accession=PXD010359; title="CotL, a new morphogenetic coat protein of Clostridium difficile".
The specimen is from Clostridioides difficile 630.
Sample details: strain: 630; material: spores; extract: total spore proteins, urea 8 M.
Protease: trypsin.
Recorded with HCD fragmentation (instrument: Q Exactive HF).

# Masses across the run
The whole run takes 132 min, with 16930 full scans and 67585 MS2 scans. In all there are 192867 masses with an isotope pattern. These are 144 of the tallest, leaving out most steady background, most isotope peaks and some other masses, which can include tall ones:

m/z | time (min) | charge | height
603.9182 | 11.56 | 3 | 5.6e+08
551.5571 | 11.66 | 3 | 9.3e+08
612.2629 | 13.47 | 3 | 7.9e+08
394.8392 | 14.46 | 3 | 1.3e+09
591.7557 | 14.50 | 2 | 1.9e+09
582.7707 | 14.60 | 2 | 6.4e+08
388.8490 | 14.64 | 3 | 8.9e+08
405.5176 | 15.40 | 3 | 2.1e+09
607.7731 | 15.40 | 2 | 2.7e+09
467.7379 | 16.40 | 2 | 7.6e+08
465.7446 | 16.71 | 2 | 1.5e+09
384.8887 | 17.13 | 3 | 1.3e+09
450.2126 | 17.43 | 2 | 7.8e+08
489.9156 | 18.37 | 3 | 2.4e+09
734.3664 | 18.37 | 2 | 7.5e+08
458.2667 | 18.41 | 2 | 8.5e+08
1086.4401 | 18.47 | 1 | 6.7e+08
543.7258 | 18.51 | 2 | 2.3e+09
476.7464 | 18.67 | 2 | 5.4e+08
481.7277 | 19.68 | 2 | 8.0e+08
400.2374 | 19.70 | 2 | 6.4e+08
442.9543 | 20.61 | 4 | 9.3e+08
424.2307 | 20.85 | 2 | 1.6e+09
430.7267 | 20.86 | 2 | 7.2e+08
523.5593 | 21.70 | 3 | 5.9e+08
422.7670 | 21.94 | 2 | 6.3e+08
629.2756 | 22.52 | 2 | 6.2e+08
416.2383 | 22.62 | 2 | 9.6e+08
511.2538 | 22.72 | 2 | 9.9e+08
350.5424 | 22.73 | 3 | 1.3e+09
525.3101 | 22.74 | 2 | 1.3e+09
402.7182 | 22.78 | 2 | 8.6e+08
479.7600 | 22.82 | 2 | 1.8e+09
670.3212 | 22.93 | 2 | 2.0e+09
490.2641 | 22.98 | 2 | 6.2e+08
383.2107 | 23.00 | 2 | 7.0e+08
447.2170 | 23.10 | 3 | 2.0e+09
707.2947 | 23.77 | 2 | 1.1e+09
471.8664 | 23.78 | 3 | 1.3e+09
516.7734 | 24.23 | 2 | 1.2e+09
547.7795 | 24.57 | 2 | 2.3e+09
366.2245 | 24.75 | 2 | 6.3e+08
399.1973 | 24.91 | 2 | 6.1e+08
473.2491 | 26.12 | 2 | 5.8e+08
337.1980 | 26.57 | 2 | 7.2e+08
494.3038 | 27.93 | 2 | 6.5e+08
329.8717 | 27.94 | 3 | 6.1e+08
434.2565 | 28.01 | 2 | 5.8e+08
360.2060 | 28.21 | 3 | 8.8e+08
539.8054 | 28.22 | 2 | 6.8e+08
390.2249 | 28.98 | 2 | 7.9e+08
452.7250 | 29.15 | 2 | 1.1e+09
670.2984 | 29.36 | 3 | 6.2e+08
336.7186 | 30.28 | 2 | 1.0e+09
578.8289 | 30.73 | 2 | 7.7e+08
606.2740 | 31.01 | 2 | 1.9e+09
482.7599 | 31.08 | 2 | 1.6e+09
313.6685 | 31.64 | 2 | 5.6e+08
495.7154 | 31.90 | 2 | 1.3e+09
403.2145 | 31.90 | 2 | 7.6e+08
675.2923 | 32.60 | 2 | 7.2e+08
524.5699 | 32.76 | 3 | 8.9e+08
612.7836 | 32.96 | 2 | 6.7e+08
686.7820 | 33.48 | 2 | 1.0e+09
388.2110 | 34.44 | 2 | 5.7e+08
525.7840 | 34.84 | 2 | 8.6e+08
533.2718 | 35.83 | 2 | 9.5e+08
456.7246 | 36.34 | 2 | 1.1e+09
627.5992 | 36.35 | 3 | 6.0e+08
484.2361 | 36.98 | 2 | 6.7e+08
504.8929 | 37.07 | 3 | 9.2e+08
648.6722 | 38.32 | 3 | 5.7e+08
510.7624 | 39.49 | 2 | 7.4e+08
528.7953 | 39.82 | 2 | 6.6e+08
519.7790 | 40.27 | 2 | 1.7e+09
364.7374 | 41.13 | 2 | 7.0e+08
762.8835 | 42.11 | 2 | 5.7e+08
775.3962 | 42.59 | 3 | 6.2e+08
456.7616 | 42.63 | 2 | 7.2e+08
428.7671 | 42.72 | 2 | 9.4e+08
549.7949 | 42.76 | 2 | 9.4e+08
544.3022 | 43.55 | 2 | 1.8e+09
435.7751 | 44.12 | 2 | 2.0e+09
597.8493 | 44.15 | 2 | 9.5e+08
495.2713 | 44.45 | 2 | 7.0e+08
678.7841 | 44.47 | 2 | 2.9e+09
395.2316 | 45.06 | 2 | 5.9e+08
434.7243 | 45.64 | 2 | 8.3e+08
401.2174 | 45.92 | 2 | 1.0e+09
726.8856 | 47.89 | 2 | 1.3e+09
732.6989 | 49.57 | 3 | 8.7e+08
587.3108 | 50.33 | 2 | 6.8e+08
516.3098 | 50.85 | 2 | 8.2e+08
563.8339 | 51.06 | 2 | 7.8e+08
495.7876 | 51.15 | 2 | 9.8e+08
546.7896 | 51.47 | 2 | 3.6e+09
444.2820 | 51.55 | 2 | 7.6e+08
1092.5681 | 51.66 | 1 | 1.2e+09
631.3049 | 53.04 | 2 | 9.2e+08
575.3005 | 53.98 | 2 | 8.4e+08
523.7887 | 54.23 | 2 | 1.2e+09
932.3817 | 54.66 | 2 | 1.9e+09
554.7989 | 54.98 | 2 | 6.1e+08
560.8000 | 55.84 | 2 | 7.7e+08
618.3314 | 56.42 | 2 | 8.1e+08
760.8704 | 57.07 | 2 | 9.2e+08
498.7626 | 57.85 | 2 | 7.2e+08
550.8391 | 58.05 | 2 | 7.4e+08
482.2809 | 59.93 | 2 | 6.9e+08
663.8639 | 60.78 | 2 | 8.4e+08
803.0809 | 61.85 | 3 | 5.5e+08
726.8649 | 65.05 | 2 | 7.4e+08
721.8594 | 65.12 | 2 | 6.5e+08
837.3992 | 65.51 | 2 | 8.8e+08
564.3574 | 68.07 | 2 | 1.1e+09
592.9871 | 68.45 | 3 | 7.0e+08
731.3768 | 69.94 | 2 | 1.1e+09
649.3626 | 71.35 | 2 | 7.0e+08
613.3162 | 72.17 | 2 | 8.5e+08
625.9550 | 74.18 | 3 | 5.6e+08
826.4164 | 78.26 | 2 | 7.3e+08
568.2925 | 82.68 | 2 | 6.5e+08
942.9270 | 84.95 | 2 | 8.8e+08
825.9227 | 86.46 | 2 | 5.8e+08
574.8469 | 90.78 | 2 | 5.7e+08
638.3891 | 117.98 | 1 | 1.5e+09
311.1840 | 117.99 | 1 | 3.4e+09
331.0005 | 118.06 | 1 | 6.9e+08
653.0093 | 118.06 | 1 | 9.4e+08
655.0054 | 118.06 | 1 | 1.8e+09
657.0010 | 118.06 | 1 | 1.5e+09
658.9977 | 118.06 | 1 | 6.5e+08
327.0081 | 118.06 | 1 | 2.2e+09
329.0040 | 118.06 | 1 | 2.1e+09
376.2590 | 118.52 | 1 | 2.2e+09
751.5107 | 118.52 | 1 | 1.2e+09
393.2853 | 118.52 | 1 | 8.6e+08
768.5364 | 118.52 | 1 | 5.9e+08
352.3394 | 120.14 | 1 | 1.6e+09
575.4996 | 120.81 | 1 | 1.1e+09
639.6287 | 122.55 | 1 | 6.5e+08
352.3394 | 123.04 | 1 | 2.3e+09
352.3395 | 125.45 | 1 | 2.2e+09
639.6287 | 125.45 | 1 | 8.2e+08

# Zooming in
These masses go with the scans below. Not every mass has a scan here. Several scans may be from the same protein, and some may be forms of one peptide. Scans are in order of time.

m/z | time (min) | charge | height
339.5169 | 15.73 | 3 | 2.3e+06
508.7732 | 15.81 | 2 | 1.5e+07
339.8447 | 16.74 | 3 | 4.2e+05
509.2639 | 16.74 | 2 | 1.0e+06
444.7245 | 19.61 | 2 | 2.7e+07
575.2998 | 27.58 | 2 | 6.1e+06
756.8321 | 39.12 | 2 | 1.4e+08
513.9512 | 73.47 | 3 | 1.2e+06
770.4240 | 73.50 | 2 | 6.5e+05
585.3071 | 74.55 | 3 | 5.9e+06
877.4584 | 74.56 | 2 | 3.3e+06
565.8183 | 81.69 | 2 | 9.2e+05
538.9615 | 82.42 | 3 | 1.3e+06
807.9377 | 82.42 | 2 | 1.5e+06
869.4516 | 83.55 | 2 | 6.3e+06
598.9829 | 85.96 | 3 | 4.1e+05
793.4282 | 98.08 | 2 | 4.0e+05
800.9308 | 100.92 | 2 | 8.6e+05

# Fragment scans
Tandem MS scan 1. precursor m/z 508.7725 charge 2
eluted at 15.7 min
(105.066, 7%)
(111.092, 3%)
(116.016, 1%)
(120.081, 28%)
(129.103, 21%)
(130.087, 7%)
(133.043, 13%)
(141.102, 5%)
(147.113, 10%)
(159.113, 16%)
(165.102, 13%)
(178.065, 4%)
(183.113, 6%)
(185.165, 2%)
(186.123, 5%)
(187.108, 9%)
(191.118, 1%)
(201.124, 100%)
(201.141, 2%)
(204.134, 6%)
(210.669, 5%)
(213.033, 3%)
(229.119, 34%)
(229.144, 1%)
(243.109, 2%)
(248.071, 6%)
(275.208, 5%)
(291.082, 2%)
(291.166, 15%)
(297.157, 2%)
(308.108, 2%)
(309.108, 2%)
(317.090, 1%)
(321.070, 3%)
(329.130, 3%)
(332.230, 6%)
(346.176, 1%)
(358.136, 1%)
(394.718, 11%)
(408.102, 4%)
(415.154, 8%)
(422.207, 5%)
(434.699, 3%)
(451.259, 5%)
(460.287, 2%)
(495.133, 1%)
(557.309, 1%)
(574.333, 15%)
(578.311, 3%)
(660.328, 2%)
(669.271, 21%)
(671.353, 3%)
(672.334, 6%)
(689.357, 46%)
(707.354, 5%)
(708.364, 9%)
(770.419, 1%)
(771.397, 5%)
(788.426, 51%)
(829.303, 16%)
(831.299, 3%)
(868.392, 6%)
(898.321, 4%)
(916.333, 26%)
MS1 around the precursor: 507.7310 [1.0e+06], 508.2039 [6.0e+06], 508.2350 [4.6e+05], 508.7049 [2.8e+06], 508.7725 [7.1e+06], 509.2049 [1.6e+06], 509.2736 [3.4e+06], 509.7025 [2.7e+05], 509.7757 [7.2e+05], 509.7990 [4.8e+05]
Top hit: DLVDNQGKK
Chance of being right: 99%
Competing matches: none in contention
From: Ferredoxin--NADP(+) reductase subunit alpha (CD630_15360, Q18C55)
Fragment annotation:
| m/z | ion |
|---|---|
| 129.103 | y1-H2O |
| 130.087 | y1-NH3 |
| 147.113 | y1 |
| 186.123 | int(GK) |
| 201.124 | a2 |
| 229.119 | b2 |
| 243.109 | int(NQ) |
| 275.208 | y2 |
| 332.230 | y3 |
| 358.136 | int(DNQ) |
| 394.718 | y7++ |
| 451.259 | y8++ |
| 460.287 | y4 |
| 557.309 | y5-NH3 |
| 574.333 | y5 |
| 671.353 | y6-H2O |
| 672.334 | y6-NH3 |
| 689.357 | y6 |
| 770.419 | y7-H2O |
| 771.397 | y7-NH3 |
| 788.426 | y7 |
Probably co-isolated: VSC(+57.02)C(+57.02)SMSGK/2 at m/z 508.20, with b2 187.108, y2 204.134, y3 291.166, y4 422.207, y6 669.271, y7 829.303, y8 916.333

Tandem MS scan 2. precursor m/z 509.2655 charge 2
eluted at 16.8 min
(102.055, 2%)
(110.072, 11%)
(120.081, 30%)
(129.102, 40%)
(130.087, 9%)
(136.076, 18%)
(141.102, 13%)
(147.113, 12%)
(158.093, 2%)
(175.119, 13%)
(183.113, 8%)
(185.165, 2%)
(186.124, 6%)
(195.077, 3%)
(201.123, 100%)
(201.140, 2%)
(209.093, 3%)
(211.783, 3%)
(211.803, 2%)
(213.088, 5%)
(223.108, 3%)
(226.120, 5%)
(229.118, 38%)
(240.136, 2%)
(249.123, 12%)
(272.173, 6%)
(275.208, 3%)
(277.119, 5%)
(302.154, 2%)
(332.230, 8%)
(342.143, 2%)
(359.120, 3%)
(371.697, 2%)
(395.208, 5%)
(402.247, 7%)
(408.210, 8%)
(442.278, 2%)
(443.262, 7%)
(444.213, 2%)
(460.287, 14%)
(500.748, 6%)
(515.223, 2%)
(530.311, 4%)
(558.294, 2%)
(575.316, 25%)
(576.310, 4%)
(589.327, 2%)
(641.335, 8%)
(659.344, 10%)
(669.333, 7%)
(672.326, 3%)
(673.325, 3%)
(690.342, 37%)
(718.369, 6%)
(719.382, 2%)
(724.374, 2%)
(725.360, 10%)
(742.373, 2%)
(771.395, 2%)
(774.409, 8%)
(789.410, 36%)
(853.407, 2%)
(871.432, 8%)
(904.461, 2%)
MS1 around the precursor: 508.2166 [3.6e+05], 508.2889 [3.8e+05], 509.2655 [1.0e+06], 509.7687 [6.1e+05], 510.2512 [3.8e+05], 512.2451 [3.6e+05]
Relative to scan 1, the neutral mass is about 0.99 Da heavier. Shared peaks include scan 1's b2, y1, y2, y3 and y4. Shifted by that mass, divided by the ion's charge: scan 1's y5 to 575.316, y6 to 690.342, y7 to 789.410, y7++ to 395.208.
Top hit: DLVDN(+0.98)QGKK
Chance of being right: 99%
Competing matches: none in contention
From: Ferredoxin--NADP(+) reductase subunit alpha (CD630_15360, Q18C55)
Fragment annotation:
| m/z | ion |
|---|---|
| 129.102 | y1-H2O |
| 130.087 | y1-NH3 |
| 147.113 | y1 |
| 186.124 | int(GK) |
| 201.123 | a2 |
| 229.118 | b2 |
| 275.208 | y2 |
| 332.230 | y3 |
| 359.120 | int(DN(+0.98)Q) |
| 395.208 | y7++ |
| 442.278 | y4-H2O |
| 443.262 | y4-NH3 |
| 460.287 | y4 |
| 500.748 | prec-NH3++ |
| 558.294 | y5-NH3 |
| 575.316 | y5 |
| 672.326 | y6-H2O |
| 690.342 | y6 |
| 771.395 | y7-H2O |
| 789.410 | y7 |
| 853.407 | b8-H2O |

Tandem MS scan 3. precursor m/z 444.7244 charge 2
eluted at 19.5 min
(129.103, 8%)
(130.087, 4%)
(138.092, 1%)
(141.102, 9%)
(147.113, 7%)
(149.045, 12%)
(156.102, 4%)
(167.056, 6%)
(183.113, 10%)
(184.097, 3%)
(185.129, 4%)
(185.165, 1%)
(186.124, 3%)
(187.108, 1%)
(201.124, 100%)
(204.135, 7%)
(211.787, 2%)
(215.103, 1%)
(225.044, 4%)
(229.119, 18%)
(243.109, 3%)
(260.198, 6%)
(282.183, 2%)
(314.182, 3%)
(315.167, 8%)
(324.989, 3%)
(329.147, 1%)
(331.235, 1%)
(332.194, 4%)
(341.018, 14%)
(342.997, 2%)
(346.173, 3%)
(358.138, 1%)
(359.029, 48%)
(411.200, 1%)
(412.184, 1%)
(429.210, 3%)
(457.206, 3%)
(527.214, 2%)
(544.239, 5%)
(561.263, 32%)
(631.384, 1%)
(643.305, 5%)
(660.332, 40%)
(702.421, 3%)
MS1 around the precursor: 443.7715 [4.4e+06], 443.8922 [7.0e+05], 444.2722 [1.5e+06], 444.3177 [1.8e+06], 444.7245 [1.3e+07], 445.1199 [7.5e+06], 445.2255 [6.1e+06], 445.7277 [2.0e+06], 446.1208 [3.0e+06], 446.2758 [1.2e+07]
Against scan 1, the neutral mass is about 128.10 Da lighter. The peaks in common include scan 1's b2 and y1. Moved by the same mass: that scan's y3 to 204.135 (y2 here), y4 to 332.194 (y3 here), y6 to 561.263 (y5 here), y7 to 660.332 (y6 here).
Top hit: DLVDNQGK
Chance of being right: 90%
Competing matches: none in contention
From: Ferredoxin--NADP(+) reductase subunit alpha (CD630_15360, Q18C55)
Fragment annotation:
| m/z | ion |
|---|---|
| 129.103 | y1-H2O |
| 130.087 | y1-NH3 |
| 147.113 | y1 |
| 186.124 | y2-H2O |
| 187.108 | y2-NH3 |
| 201.124 | a2 |
| 204.135 | y2 |
| 215.103 | int(VD) |
| 229.119 | b2 |
| 243.109 | int(NQ) |
| 314.182 | y3-H2O |
| 315.167 | y3-NH3 |
| 329.147 | int(VDN) |
| 332.194 | y3 |
| 358.138 | int(DNQ) |
| 429.210 | y4-NH3 |
| 457.206 | int(VDNQ) |
| 544.239 | y5-NH3 |
| 561.263 | y5 |
| 643.305 | y6-NH3 |
| 660.332 | y6 |

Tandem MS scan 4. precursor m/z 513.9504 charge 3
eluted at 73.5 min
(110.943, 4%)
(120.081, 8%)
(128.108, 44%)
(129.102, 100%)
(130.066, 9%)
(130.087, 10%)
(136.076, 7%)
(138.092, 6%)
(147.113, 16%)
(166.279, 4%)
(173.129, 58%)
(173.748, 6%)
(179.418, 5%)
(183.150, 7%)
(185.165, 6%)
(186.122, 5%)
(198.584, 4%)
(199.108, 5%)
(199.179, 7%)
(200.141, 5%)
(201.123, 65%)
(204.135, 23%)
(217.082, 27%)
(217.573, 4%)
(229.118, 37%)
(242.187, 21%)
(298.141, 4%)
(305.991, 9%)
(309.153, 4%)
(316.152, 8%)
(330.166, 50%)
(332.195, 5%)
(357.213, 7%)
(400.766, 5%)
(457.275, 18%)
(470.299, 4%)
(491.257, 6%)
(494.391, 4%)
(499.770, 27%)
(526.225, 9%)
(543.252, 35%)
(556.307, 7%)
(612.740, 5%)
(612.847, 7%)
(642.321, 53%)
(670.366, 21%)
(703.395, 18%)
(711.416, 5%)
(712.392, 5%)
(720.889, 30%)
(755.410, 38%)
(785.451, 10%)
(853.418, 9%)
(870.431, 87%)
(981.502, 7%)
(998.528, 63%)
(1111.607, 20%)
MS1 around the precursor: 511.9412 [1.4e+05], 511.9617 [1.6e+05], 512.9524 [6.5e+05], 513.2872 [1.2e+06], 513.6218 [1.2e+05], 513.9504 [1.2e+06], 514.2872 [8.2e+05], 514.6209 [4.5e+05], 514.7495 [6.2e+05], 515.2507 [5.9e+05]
Against scan 3, the neutral mass is about 651.40 Da heavier. The peaks in common include that scan's y1, y2 and y3.
Top hit: VTDLLKDLVD(-18.01)NQGK
Chance of being right: 85%
Competing matches: none in contention
From: Ferredoxin--NADP(+) reductase subunit alpha (CD630_15360, Q18C55)
Fragment annotation:
| m/z | ion |
|---|---|
| 129.102 | y1-H2O |
| 130.087 | y1-NH3 |
| 147.113 | y1 |
| 173.129 | a2 |
| 186.122 | y2-H2O |
| 201.123 | b2 |
| 204.135 | y2 |
| 217.082 | int(TD) |
| 229.118 | int(DL) |
| 242.187 | int(LK) |
| 298.141 | b3-H2O |
| 316.152 | b3 |
| 330.166 | int(TDL) |
| 332.195 | y3 |
| 357.213 | int(LKD) |
| 470.299 | int(DLLK) |
| 491.257 | y9-NH3++ |
| 499.770 | y9++ |
| 526.225 | y5-NH3 |
| 543.252 | y5 |
| 556.307 | y10++ |
| 612.847 | y11++ |
| 642.321 | y6 |
| 670.366 | y12++ |
| 720.889 | y13++ |
| 755.410 | y7 |
| 785.451 | b7 |
| 853.418 | y8-NH3 |
| 870.431 | y8 |
| 981.502 | y9-NH3 |
| 998.528 | y9 |
| 1111.607 | y10 |

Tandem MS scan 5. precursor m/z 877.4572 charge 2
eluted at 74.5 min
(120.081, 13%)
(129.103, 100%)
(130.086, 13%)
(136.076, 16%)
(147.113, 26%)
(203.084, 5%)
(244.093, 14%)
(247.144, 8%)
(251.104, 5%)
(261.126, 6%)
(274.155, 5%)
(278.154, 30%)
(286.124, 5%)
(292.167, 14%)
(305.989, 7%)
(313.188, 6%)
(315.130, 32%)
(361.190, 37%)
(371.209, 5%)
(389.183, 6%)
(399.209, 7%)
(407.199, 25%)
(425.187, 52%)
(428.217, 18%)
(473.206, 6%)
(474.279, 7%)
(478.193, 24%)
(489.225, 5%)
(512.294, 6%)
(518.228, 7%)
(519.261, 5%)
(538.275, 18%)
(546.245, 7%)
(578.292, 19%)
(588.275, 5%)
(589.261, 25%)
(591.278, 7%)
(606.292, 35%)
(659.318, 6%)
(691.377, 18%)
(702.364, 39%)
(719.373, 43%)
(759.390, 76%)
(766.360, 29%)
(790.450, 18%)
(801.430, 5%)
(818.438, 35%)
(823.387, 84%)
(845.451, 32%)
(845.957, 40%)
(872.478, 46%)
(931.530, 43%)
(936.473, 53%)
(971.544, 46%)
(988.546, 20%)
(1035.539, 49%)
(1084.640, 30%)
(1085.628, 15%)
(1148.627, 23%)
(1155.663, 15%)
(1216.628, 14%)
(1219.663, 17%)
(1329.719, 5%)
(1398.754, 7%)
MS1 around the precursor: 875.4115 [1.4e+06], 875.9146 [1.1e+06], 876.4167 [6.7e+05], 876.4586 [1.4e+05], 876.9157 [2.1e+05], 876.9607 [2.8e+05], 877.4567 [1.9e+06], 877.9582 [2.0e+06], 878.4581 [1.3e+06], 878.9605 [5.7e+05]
Top hit: KYDQAIVIGPMIM(+15.99)MK
Chance of being right: 98%
Competing matches: none in contention
From: Ferredoxin--NADP(+) reductase subunit alpha (CD630_15360, Q18C55)
Fragment annotation:
| m/z | ion |
|---|---|
| 129.103 | y1-H2O |
| 130.086 | y1-NH3 |
| 136.076 | imm Y |
| 147.113 | y1 |
| 244.093 | int(DQ) |
| 261.126 | y2-NH3 |
| 274.155 | b2-H2O |
| 278.154 | y2 |
| 286.124 | int(GPM) |
| 292.167 | b2 |
| 313.188 | int(QAI) |
| 315.130 | int(DQA) |
| 361.190 | y3-CH4SO |
| 389.183 | b3-H2O |
| 399.209 | int(IGPM) |
| 407.199 | b3 |
| 425.187 | y3 |
| 428.217 | int(DQAI) |
| 478.193 | int(YDQA) |
| 518.228 | b4-NH3 |
| 538.275 | y4 |
| 578.292 | a5 |
| 588.275 | b5-H2O |
| 589.261 | b5-NH3 |
| 606.292 | b5 |
| 691.377 | a6 |
| 702.364 | y6-CH4SO |
| 719.373 | b6 |
| 759.390 | y7-CH4SO |
| 766.360 | y6 |
| 790.450 | a7 |
| 818.438 | b7 |
| 823.387 | y7 |
| 872.478 | y8-CH4SO |
| 931.530 | b8 |
| 936.473 | y8 |
| 971.544 | y9-CH4SO |
| 988.546 | b9 |
| 1035.539 | y9 |
| 1148.627 | y10 |
| 1155.663 | y11-CH4SO |
| 1216.628 | b11 |
| 1219.663 | y11 |
| 1329.719 | b12 |
| 1398.754 | y13-CH4SO |

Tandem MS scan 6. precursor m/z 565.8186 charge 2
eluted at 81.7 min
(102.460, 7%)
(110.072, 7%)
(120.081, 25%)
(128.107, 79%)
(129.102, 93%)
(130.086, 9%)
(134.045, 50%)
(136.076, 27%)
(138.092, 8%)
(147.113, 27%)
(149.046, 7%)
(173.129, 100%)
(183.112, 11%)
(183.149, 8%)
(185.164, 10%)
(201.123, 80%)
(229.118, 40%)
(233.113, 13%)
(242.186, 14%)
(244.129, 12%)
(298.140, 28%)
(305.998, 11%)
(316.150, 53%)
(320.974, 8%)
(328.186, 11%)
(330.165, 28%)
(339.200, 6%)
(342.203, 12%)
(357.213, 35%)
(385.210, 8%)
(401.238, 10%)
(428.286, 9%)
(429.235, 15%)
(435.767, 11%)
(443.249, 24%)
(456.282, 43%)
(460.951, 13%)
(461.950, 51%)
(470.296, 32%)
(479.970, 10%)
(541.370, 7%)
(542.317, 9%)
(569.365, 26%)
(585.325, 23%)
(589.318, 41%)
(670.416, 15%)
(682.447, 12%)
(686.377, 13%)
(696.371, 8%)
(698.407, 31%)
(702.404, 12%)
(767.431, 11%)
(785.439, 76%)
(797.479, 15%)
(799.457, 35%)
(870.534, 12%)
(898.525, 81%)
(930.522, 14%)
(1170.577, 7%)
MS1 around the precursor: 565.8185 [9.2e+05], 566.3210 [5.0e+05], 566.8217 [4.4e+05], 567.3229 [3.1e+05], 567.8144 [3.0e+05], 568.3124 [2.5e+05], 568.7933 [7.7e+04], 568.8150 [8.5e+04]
Against scan 4, this peptide measures about 409.21 Da lighter. The peaks in common include scan 4's b2, b3 and b7. Shifted by that mass: that scan's y5 to 134.045 (y1 here), y6 to 233.113 (y2 here), y9 to 589.318 (y5 here), y10 to 702.404 (y6 here).
Top hit: VTDLLKDLVD
Chance of being right: 99%
Competing matches: none in contention
From: Ferredoxin--NADP(+) reductase subunit alpha (CD630_15360, Q18C55)
Fragment annotation:
| m/z | ion |
|---|---|
| 134.045 | y1 |
| 173.129 | a2 |
| 183.112 | b2-H2O |
| 201.123 | b2 |
| 229.118 | int(DL) |
| 233.113 | y2 |
| 242.186 | int(LK) |
| 244.129 | int(KD) |
| 298.140 | b3-H2O |
| 316.150 | b3 |
| 328.186 | y3-H2O |
| 330.165 | int(TDL) |
| 342.203 | int(DLL) |
| 357.213 | int(LKD) |
| 401.238 | a4 |
| 429.235 | b4 |
| 443.249 | int(TDLL) |
| 456.282 | int(KDLV) |
| 470.296 | int(DLLK) |
| 542.317 | b5 |
| 589.318 | y5 |
| 670.416 | b6 |
| 702.404 | y6 |
| 767.431 | b7-H2O |
| 785.439 | b7 |
| 797.479 | y7-H2O |
| 870.534 | a8 |
| 898.525 | b8 |
| 930.522 | y8 |

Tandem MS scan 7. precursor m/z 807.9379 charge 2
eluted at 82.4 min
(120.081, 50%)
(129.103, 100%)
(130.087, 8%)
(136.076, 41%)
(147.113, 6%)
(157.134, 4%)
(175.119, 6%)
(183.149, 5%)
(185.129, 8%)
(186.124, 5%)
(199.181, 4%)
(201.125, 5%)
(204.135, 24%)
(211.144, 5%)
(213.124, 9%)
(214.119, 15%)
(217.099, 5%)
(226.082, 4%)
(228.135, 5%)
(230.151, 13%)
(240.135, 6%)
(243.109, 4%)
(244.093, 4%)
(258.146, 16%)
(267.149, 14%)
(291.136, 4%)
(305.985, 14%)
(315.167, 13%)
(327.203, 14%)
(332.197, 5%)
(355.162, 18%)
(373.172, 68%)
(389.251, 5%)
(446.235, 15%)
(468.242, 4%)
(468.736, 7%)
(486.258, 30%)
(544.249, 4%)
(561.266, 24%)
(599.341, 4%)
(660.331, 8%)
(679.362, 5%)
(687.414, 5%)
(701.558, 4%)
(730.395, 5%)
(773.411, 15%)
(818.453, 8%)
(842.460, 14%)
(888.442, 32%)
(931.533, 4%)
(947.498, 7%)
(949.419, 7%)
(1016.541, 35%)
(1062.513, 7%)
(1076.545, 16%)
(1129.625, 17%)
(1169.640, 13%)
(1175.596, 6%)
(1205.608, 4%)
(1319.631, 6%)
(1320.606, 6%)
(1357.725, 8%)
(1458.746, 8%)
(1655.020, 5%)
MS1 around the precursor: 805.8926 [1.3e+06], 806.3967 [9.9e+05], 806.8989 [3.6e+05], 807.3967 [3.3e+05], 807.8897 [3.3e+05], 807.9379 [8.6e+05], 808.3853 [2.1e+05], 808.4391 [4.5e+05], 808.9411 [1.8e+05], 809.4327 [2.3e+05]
Relative to scan 4, this peptide measures about 75.03 Da heavier. Shared peaks include that scan's y1, y2 and y3.
Top hit: (+57.02)-VTDLLKDLVDNQGK
Chance of being right: 70%
Competing matches: none in contention
From: Ferredoxin--NADP(+) reductase subunit alpha (CD630_15360, Q18C55), if the peptide is right
Fragment annotation:
| m/z | ion |
|---|---|
| 129.103 | a1 |
| 130.087 | y1-NH3 |
| 147.113 | y1 |
| 186.124 | y2-H2O |
| 204.135 | y2 |
| 230.151 | a2 |
| 240.135 | b2-H2O |
| 243.109 | int(NQ) |
| 258.146 | b2 |
| 315.167 | y3-NH3 |
| 332.197 | y3 |
| 355.162 | b3-H2O |
| 373.172 | b3 |
| 446.235 | y4 |
| 468.242 | b4-H2O |
| 486.258 | b4 |
| 561.266 | y5 |
| 599.341 | b5 |
| 660.331 | y6 |
| 679.362 | y12++ |
| 773.411 | y7 |
| 842.460 | b7 |
| 888.442 | y8 |
| 1016.541 | y9 |
| 1129.625 | y10 |
| 1169.640 | b10 |
| 1357.725 | y12 |

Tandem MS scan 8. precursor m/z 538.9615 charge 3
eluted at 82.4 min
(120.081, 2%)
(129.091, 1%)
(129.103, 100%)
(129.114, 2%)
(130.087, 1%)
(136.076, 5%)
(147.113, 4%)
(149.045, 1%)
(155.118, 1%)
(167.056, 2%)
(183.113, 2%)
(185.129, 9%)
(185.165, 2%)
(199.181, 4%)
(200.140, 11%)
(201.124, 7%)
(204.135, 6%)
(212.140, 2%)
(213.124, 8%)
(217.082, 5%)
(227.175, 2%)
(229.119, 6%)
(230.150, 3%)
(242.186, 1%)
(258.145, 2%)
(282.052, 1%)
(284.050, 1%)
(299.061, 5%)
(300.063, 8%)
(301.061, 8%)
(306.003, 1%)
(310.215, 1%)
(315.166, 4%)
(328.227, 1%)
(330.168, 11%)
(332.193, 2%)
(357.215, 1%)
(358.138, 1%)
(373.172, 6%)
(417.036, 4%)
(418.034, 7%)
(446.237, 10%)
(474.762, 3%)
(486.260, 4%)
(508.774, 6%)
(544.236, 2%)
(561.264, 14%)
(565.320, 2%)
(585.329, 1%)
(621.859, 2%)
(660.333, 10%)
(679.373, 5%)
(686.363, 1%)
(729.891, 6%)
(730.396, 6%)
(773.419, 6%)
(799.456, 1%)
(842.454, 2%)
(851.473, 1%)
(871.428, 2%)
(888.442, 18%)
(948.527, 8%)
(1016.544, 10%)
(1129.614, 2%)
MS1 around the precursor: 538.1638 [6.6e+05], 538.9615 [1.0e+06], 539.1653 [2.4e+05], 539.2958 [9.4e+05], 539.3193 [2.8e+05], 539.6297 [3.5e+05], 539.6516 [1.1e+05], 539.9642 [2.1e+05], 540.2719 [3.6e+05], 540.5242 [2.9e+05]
Relative to scan 4, the neutral mass is about 75.03 Da heavier. The peaks in common include scan 4's y1, y2 and y3.
Top hit: (+57.02)-VTDLLKDLVDNQGK
Chance of being right: 85%
Competing matches: none in contention
From: Ferredoxin--NADP(+) reductase subunit alpha (CD630_15360, Q18C55)
Fragment annotation:
| m/z | ion |
|---|---|
| 129.103 | a1 |
| 130.087 | y1-NH3 |
| 147.113 | y1 |
| 199.181 | int(LL-CO) |
| 201.124 | int(DL-CO) |
| 204.135 | y2 |
| 217.082 | int(TD) |
| 227.175 | int(LL) |
| 229.119 | int(DL) |
| 230.150 | a2 |
| 242.186 | int(LK) |
| 258.145 | b2 |
| 315.166 | y3-NH3 |
| 330.168 | int(TDL) |
| 332.193 | y3 |
| 357.215 | int(LKD) |
| 358.138 | int(DNQ) |
| 373.172 | b3 |
| 446.237 | y4 |
| 486.260 | b4 |
| 508.774 | y9++ |
| 544.236 | y5-NH3 |
| 561.264 | y5 |
| 565.320 | y10++ |
| 585.329 | b10++ |
| 621.859 | y11++ |
| 660.333 | y6 |
| 679.373 | y12++ |
| 729.891 | y13++ |
| 730.396 | y13++ iso1 |
| 773.419 | y7 |
| 842.454 | b7 |
| 871.428 | y8-NH3 |
| 888.442 | y8 |
| 1016.544 | y9 |
| 1129.614 | y10 |

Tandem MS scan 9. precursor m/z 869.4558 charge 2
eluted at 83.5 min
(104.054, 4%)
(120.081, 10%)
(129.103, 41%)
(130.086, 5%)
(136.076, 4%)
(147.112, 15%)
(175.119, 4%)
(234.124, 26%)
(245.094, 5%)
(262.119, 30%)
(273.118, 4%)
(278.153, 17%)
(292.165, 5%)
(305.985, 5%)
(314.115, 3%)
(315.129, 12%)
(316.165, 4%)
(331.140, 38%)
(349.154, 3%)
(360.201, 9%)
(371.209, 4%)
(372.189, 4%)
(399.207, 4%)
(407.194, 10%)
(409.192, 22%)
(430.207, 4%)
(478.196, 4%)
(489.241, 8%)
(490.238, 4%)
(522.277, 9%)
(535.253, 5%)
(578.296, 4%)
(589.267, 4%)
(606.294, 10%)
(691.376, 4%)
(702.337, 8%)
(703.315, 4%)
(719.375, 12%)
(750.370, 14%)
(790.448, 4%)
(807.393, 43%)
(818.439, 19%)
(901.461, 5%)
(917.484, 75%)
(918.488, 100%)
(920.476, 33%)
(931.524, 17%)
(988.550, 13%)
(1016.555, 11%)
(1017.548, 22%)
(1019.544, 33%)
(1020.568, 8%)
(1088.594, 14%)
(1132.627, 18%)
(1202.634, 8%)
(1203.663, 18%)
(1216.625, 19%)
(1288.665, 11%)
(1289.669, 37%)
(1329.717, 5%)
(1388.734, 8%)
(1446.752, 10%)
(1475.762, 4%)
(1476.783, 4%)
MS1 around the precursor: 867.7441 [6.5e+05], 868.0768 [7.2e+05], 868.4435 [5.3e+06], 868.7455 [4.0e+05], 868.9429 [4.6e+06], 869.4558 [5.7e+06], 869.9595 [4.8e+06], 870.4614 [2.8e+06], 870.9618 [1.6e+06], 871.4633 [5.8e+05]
Compared with scan 5, the neutral mass is about 16.00 Da lighter. The peaks in common include that scan's b5, b6, b7, b8, b9, b12, y1 and y2. Shifted by that mass: that scan's y3 to 409.192, y4 to 522.277, y6 to 750.370, y7 to 807.393, y8 to 920.476.
Top hit: KYDQAIVIGPMIMMK
Chance of being right: 99%
Competing matches: none in contention
From: Ferredoxin--NADP(+) reductase subunit alpha (CD630_15360, Q18C55)
Fragment annotation:
| m/z | ion |
|---|---|
| 104.054 | imm M |
| 129.103 | y1-H2O |
| 130.086 | y1-NH3 |
| 136.076 | imm Y |
| 147.112 | y1 |
| 278.153 | y2 |
| 292.165 | b2 |
| 315.129 | int(DQA) |
| 399.207 | int(IGPM) |
| 407.194 | b3 |
| 409.192 | y3 |
| 478.196 | int(YDQA) |
| 522.277 | y4 |
| 535.253 | b4 |
| 578.296 | a5 |
| 589.267 | b5-NH3 |
| 606.294 | b5 |
| 691.376 | a6 |
| 719.375 | b6 |
| 750.370 | y6 |
| 790.448 | a7 |
| 807.393 | y7 |
| 818.439 | b7 |
| 920.476 | y8 |
| 931.524 | b8 |
| 988.550 | b9 |
| 1019.544 | y9 |
| 1132.627 | y10 |
| 1203.663 | y11 |
| 1329.717 | b12 |
| 1446.752 | y13 |
Probably co-isolated: NFSVSNAVPFAIEANR/2 at m/z 868.44, with y1 175.119, b2 262.119, y3 360.201, y4 489.241, y8 917.484, y9 1016.555, y12 1288.665

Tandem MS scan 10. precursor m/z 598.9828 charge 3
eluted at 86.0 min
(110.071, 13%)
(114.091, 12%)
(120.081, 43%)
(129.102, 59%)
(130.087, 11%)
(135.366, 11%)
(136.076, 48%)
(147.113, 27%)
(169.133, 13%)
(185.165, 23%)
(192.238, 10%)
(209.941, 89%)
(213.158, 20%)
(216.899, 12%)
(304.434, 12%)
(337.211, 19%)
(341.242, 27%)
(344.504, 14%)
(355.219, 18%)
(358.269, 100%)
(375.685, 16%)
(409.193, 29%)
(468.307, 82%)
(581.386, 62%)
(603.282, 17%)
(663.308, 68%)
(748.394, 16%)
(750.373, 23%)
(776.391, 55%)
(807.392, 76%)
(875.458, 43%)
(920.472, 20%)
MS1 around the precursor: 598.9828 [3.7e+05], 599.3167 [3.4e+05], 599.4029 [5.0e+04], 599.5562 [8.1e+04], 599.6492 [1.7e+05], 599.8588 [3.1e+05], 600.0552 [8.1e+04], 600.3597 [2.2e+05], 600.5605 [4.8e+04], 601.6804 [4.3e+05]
Top hit: K(+57.02)YDQAIVIGPMIMMK
Chance of being right: 30%
Competing matches: (+57.02)-KYDQAIVIGPMIMMK, 25%; KYD(+57.02)QAIVIGPMIMMK, 15%
The doubt is over which residue is modified.
From: Ferredoxin--NADP(+) reductase subunit alpha (CD630_15360, Q18C55), if the peptide is right
Fragment annotation (first sequence):
| m/z | ion |
|---|---|
| 129.102 | y1-H2O |
| 130.087 | y1-NH3 |
| 136.076 | imm Y |
| 147.113 | y1 |
| 375.685 | y6++ |
| 409.193 | y3 |
| 663.308 | b5 |
| 748.394 | a6 |
| 750.373 | y6 |
| 776.391 | b6 |
| 807.392 | y7 |
| 875.458 | b7 |
| 920.472 | y8 |

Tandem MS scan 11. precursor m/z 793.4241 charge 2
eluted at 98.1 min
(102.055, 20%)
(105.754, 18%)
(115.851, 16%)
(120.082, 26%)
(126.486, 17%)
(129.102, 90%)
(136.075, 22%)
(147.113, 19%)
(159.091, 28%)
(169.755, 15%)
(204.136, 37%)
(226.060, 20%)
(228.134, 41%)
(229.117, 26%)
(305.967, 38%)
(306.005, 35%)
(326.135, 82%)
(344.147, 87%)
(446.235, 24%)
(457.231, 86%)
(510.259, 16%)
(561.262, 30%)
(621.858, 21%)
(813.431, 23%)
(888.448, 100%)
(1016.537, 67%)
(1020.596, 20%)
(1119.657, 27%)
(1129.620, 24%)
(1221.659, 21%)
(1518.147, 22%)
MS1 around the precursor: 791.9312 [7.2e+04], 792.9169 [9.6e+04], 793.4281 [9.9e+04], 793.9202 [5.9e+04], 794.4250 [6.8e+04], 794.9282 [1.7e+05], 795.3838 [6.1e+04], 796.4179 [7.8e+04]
Relative to scan 8, the neutral mass is about 29.03 Da lighter. Recurring here: that scan's y1, y2, y4, y5, y8, y9, y10 and y11++. Moved by the same mass: that scan's b2 to 229.117, b3 to 344.147, b4 to 457.231, b7 to 813.431.
Top hit: (+27.99)-VTDLLKDLVDNQGK
Chance of being right: 90%
Competing matches: none in contention
From: Ferredoxin--NADP(+) reductase subunit alpha (CD630_15360, Q18C55)
Fragment annotation:
| m/z | ion |
|---|---|
| 129.102 | y1-H2O |
| 147.113 | y1 |
| 204.136 | y2 |
| 229.117 | b2 |
| 326.135 | b3-H2O |
| 344.147 | b3 |
| 446.235 | y4 |
| 457.231 | b4 |
| 561.262 | y5 |
| 621.858 | y11++ |
| 813.431 | b7 |
| 888.448 | y8 |
| 1016.537 | y9 |
| 1129.620 | y10 |

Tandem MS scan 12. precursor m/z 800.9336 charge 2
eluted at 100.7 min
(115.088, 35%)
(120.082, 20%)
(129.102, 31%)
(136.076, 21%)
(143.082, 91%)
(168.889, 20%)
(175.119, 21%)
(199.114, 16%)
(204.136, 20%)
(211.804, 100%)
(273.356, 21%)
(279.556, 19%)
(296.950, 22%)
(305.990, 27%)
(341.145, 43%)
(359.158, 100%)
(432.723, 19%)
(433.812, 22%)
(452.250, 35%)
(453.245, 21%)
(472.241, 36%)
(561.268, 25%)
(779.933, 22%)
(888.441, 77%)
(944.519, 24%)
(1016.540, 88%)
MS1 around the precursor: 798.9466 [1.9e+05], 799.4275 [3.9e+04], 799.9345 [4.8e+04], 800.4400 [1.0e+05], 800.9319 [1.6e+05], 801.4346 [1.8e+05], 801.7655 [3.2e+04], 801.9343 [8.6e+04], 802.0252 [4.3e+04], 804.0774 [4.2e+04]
Relative to scan 8, the neutral mass is about 14.01 Da lighter. The peaks in common include that scan's y2, y5, y8 and y9. Shifted by that mass: scan 8's b3 to 359.158, b4 to 472.241.
Top hit: (+43.01)-VTDLLKDLVDNQGK
Chance of being right: 90%
Competing matches: none in contention
From: Ferredoxin--NADP(+) reductase subunit alpha (CD630_15360, Q18C55)
Fragment annotation:
| m/z | ion |
|---|---|
| 115.088 | a1 |
| 129.102 | y1-H2O |
| 143.082 | b1 |
| 204.136 | y2 |
| 341.145 | b3-H2O |
| 359.158 | b3 |
| 472.241 | b4 |
| 561.268 | y5 |
| 888.441 | y8 |
| 1016.540 | y9 |

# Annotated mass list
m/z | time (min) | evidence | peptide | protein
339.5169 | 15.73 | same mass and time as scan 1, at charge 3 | DLVDNQGKK | Ferredoxin--NADP(+) reductase subunit alpha (Q18C55)
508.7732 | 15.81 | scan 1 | DLVDNQGKK | Ferredoxin--NADP(+) reductase subunit alpha (Q18C55)
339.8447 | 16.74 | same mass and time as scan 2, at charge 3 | DLVDN(+0.98)QGKK | Ferredoxin--NADP(+) reductase subunit alpha (Q18C55)
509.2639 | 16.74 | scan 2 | DLVDN(+0.98)QGKK | Ferredoxin--NADP(+) reductase subunit alpha (Q18C55)
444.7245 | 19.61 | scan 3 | DLVDNQGK | Ferredoxin--NADP(+) reductase subunit alpha (Q18C55)
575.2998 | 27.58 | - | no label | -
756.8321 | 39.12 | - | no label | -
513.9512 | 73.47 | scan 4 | VTDLLKDLVD(-18.01)NQGK | Ferredoxin--NADP(+) reductase subunit alpha (Q18C55)
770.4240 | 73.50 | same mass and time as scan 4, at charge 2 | VTDLLKDLVD(-18.01)NQGK | Ferredoxin--NADP(+) reductase subunit alpha (Q18C55)
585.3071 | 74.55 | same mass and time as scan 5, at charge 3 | KYDQAIVIGPMIM(+15.99)MK | Ferredoxin--NADP(+) reductase subunit alpha (Q18C55)
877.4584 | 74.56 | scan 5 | KYDQAIVIGPMIM(+15.99)MK | Ferredoxin--NADP(+) reductase subunit alpha (Q18C55)
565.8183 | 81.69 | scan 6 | VTDLLKDLVD | Ferredoxin--NADP(+) reductase subunit alpha (Q18C55)
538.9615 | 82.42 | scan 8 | (+57.02)-VTDLLKDLVDNQGK | Ferredoxin--NADP(+) reductase subunit alpha (Q18C55)
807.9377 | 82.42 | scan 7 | (+57.02)-VTDLLKDLVDNQGK (uncertain) | Ferredoxin--NADP(+) reductase subunit alpha (Q18C55), if the peptide is right
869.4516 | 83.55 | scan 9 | KYDQAIVIGPMIMMK | Ferredoxin--NADP(+) reductase subunit alpha (Q18C55)
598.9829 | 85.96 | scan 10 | K(+57.02)YDQAIVIGPMIMMK (only a guess) | Ferredoxin--NADP(+) reductase subunit alpha (Q18C55), if the peptide is right
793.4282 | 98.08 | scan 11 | (+27.99)-VTDLLKDLVDNQGK | Ferredoxin--NADP(+) reductase subunit alpha (Q18C55)
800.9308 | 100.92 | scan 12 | (+43.01)-VTDLLKDLVDNQGK | Ferredoxin--NADP(+) reductase subunit alpha (Q18C55)

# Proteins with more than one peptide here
- Scans 1, 2, 3, 4, 5, 6, 8, 9, 11 and 12: 5 peptides of Ferredoxin--NADP(+) reductase subunit alpha (CD630_15360, Q18C55). These scans cover residues 175-203 of its 297 residues. Scans 7 and 10 may belong here too.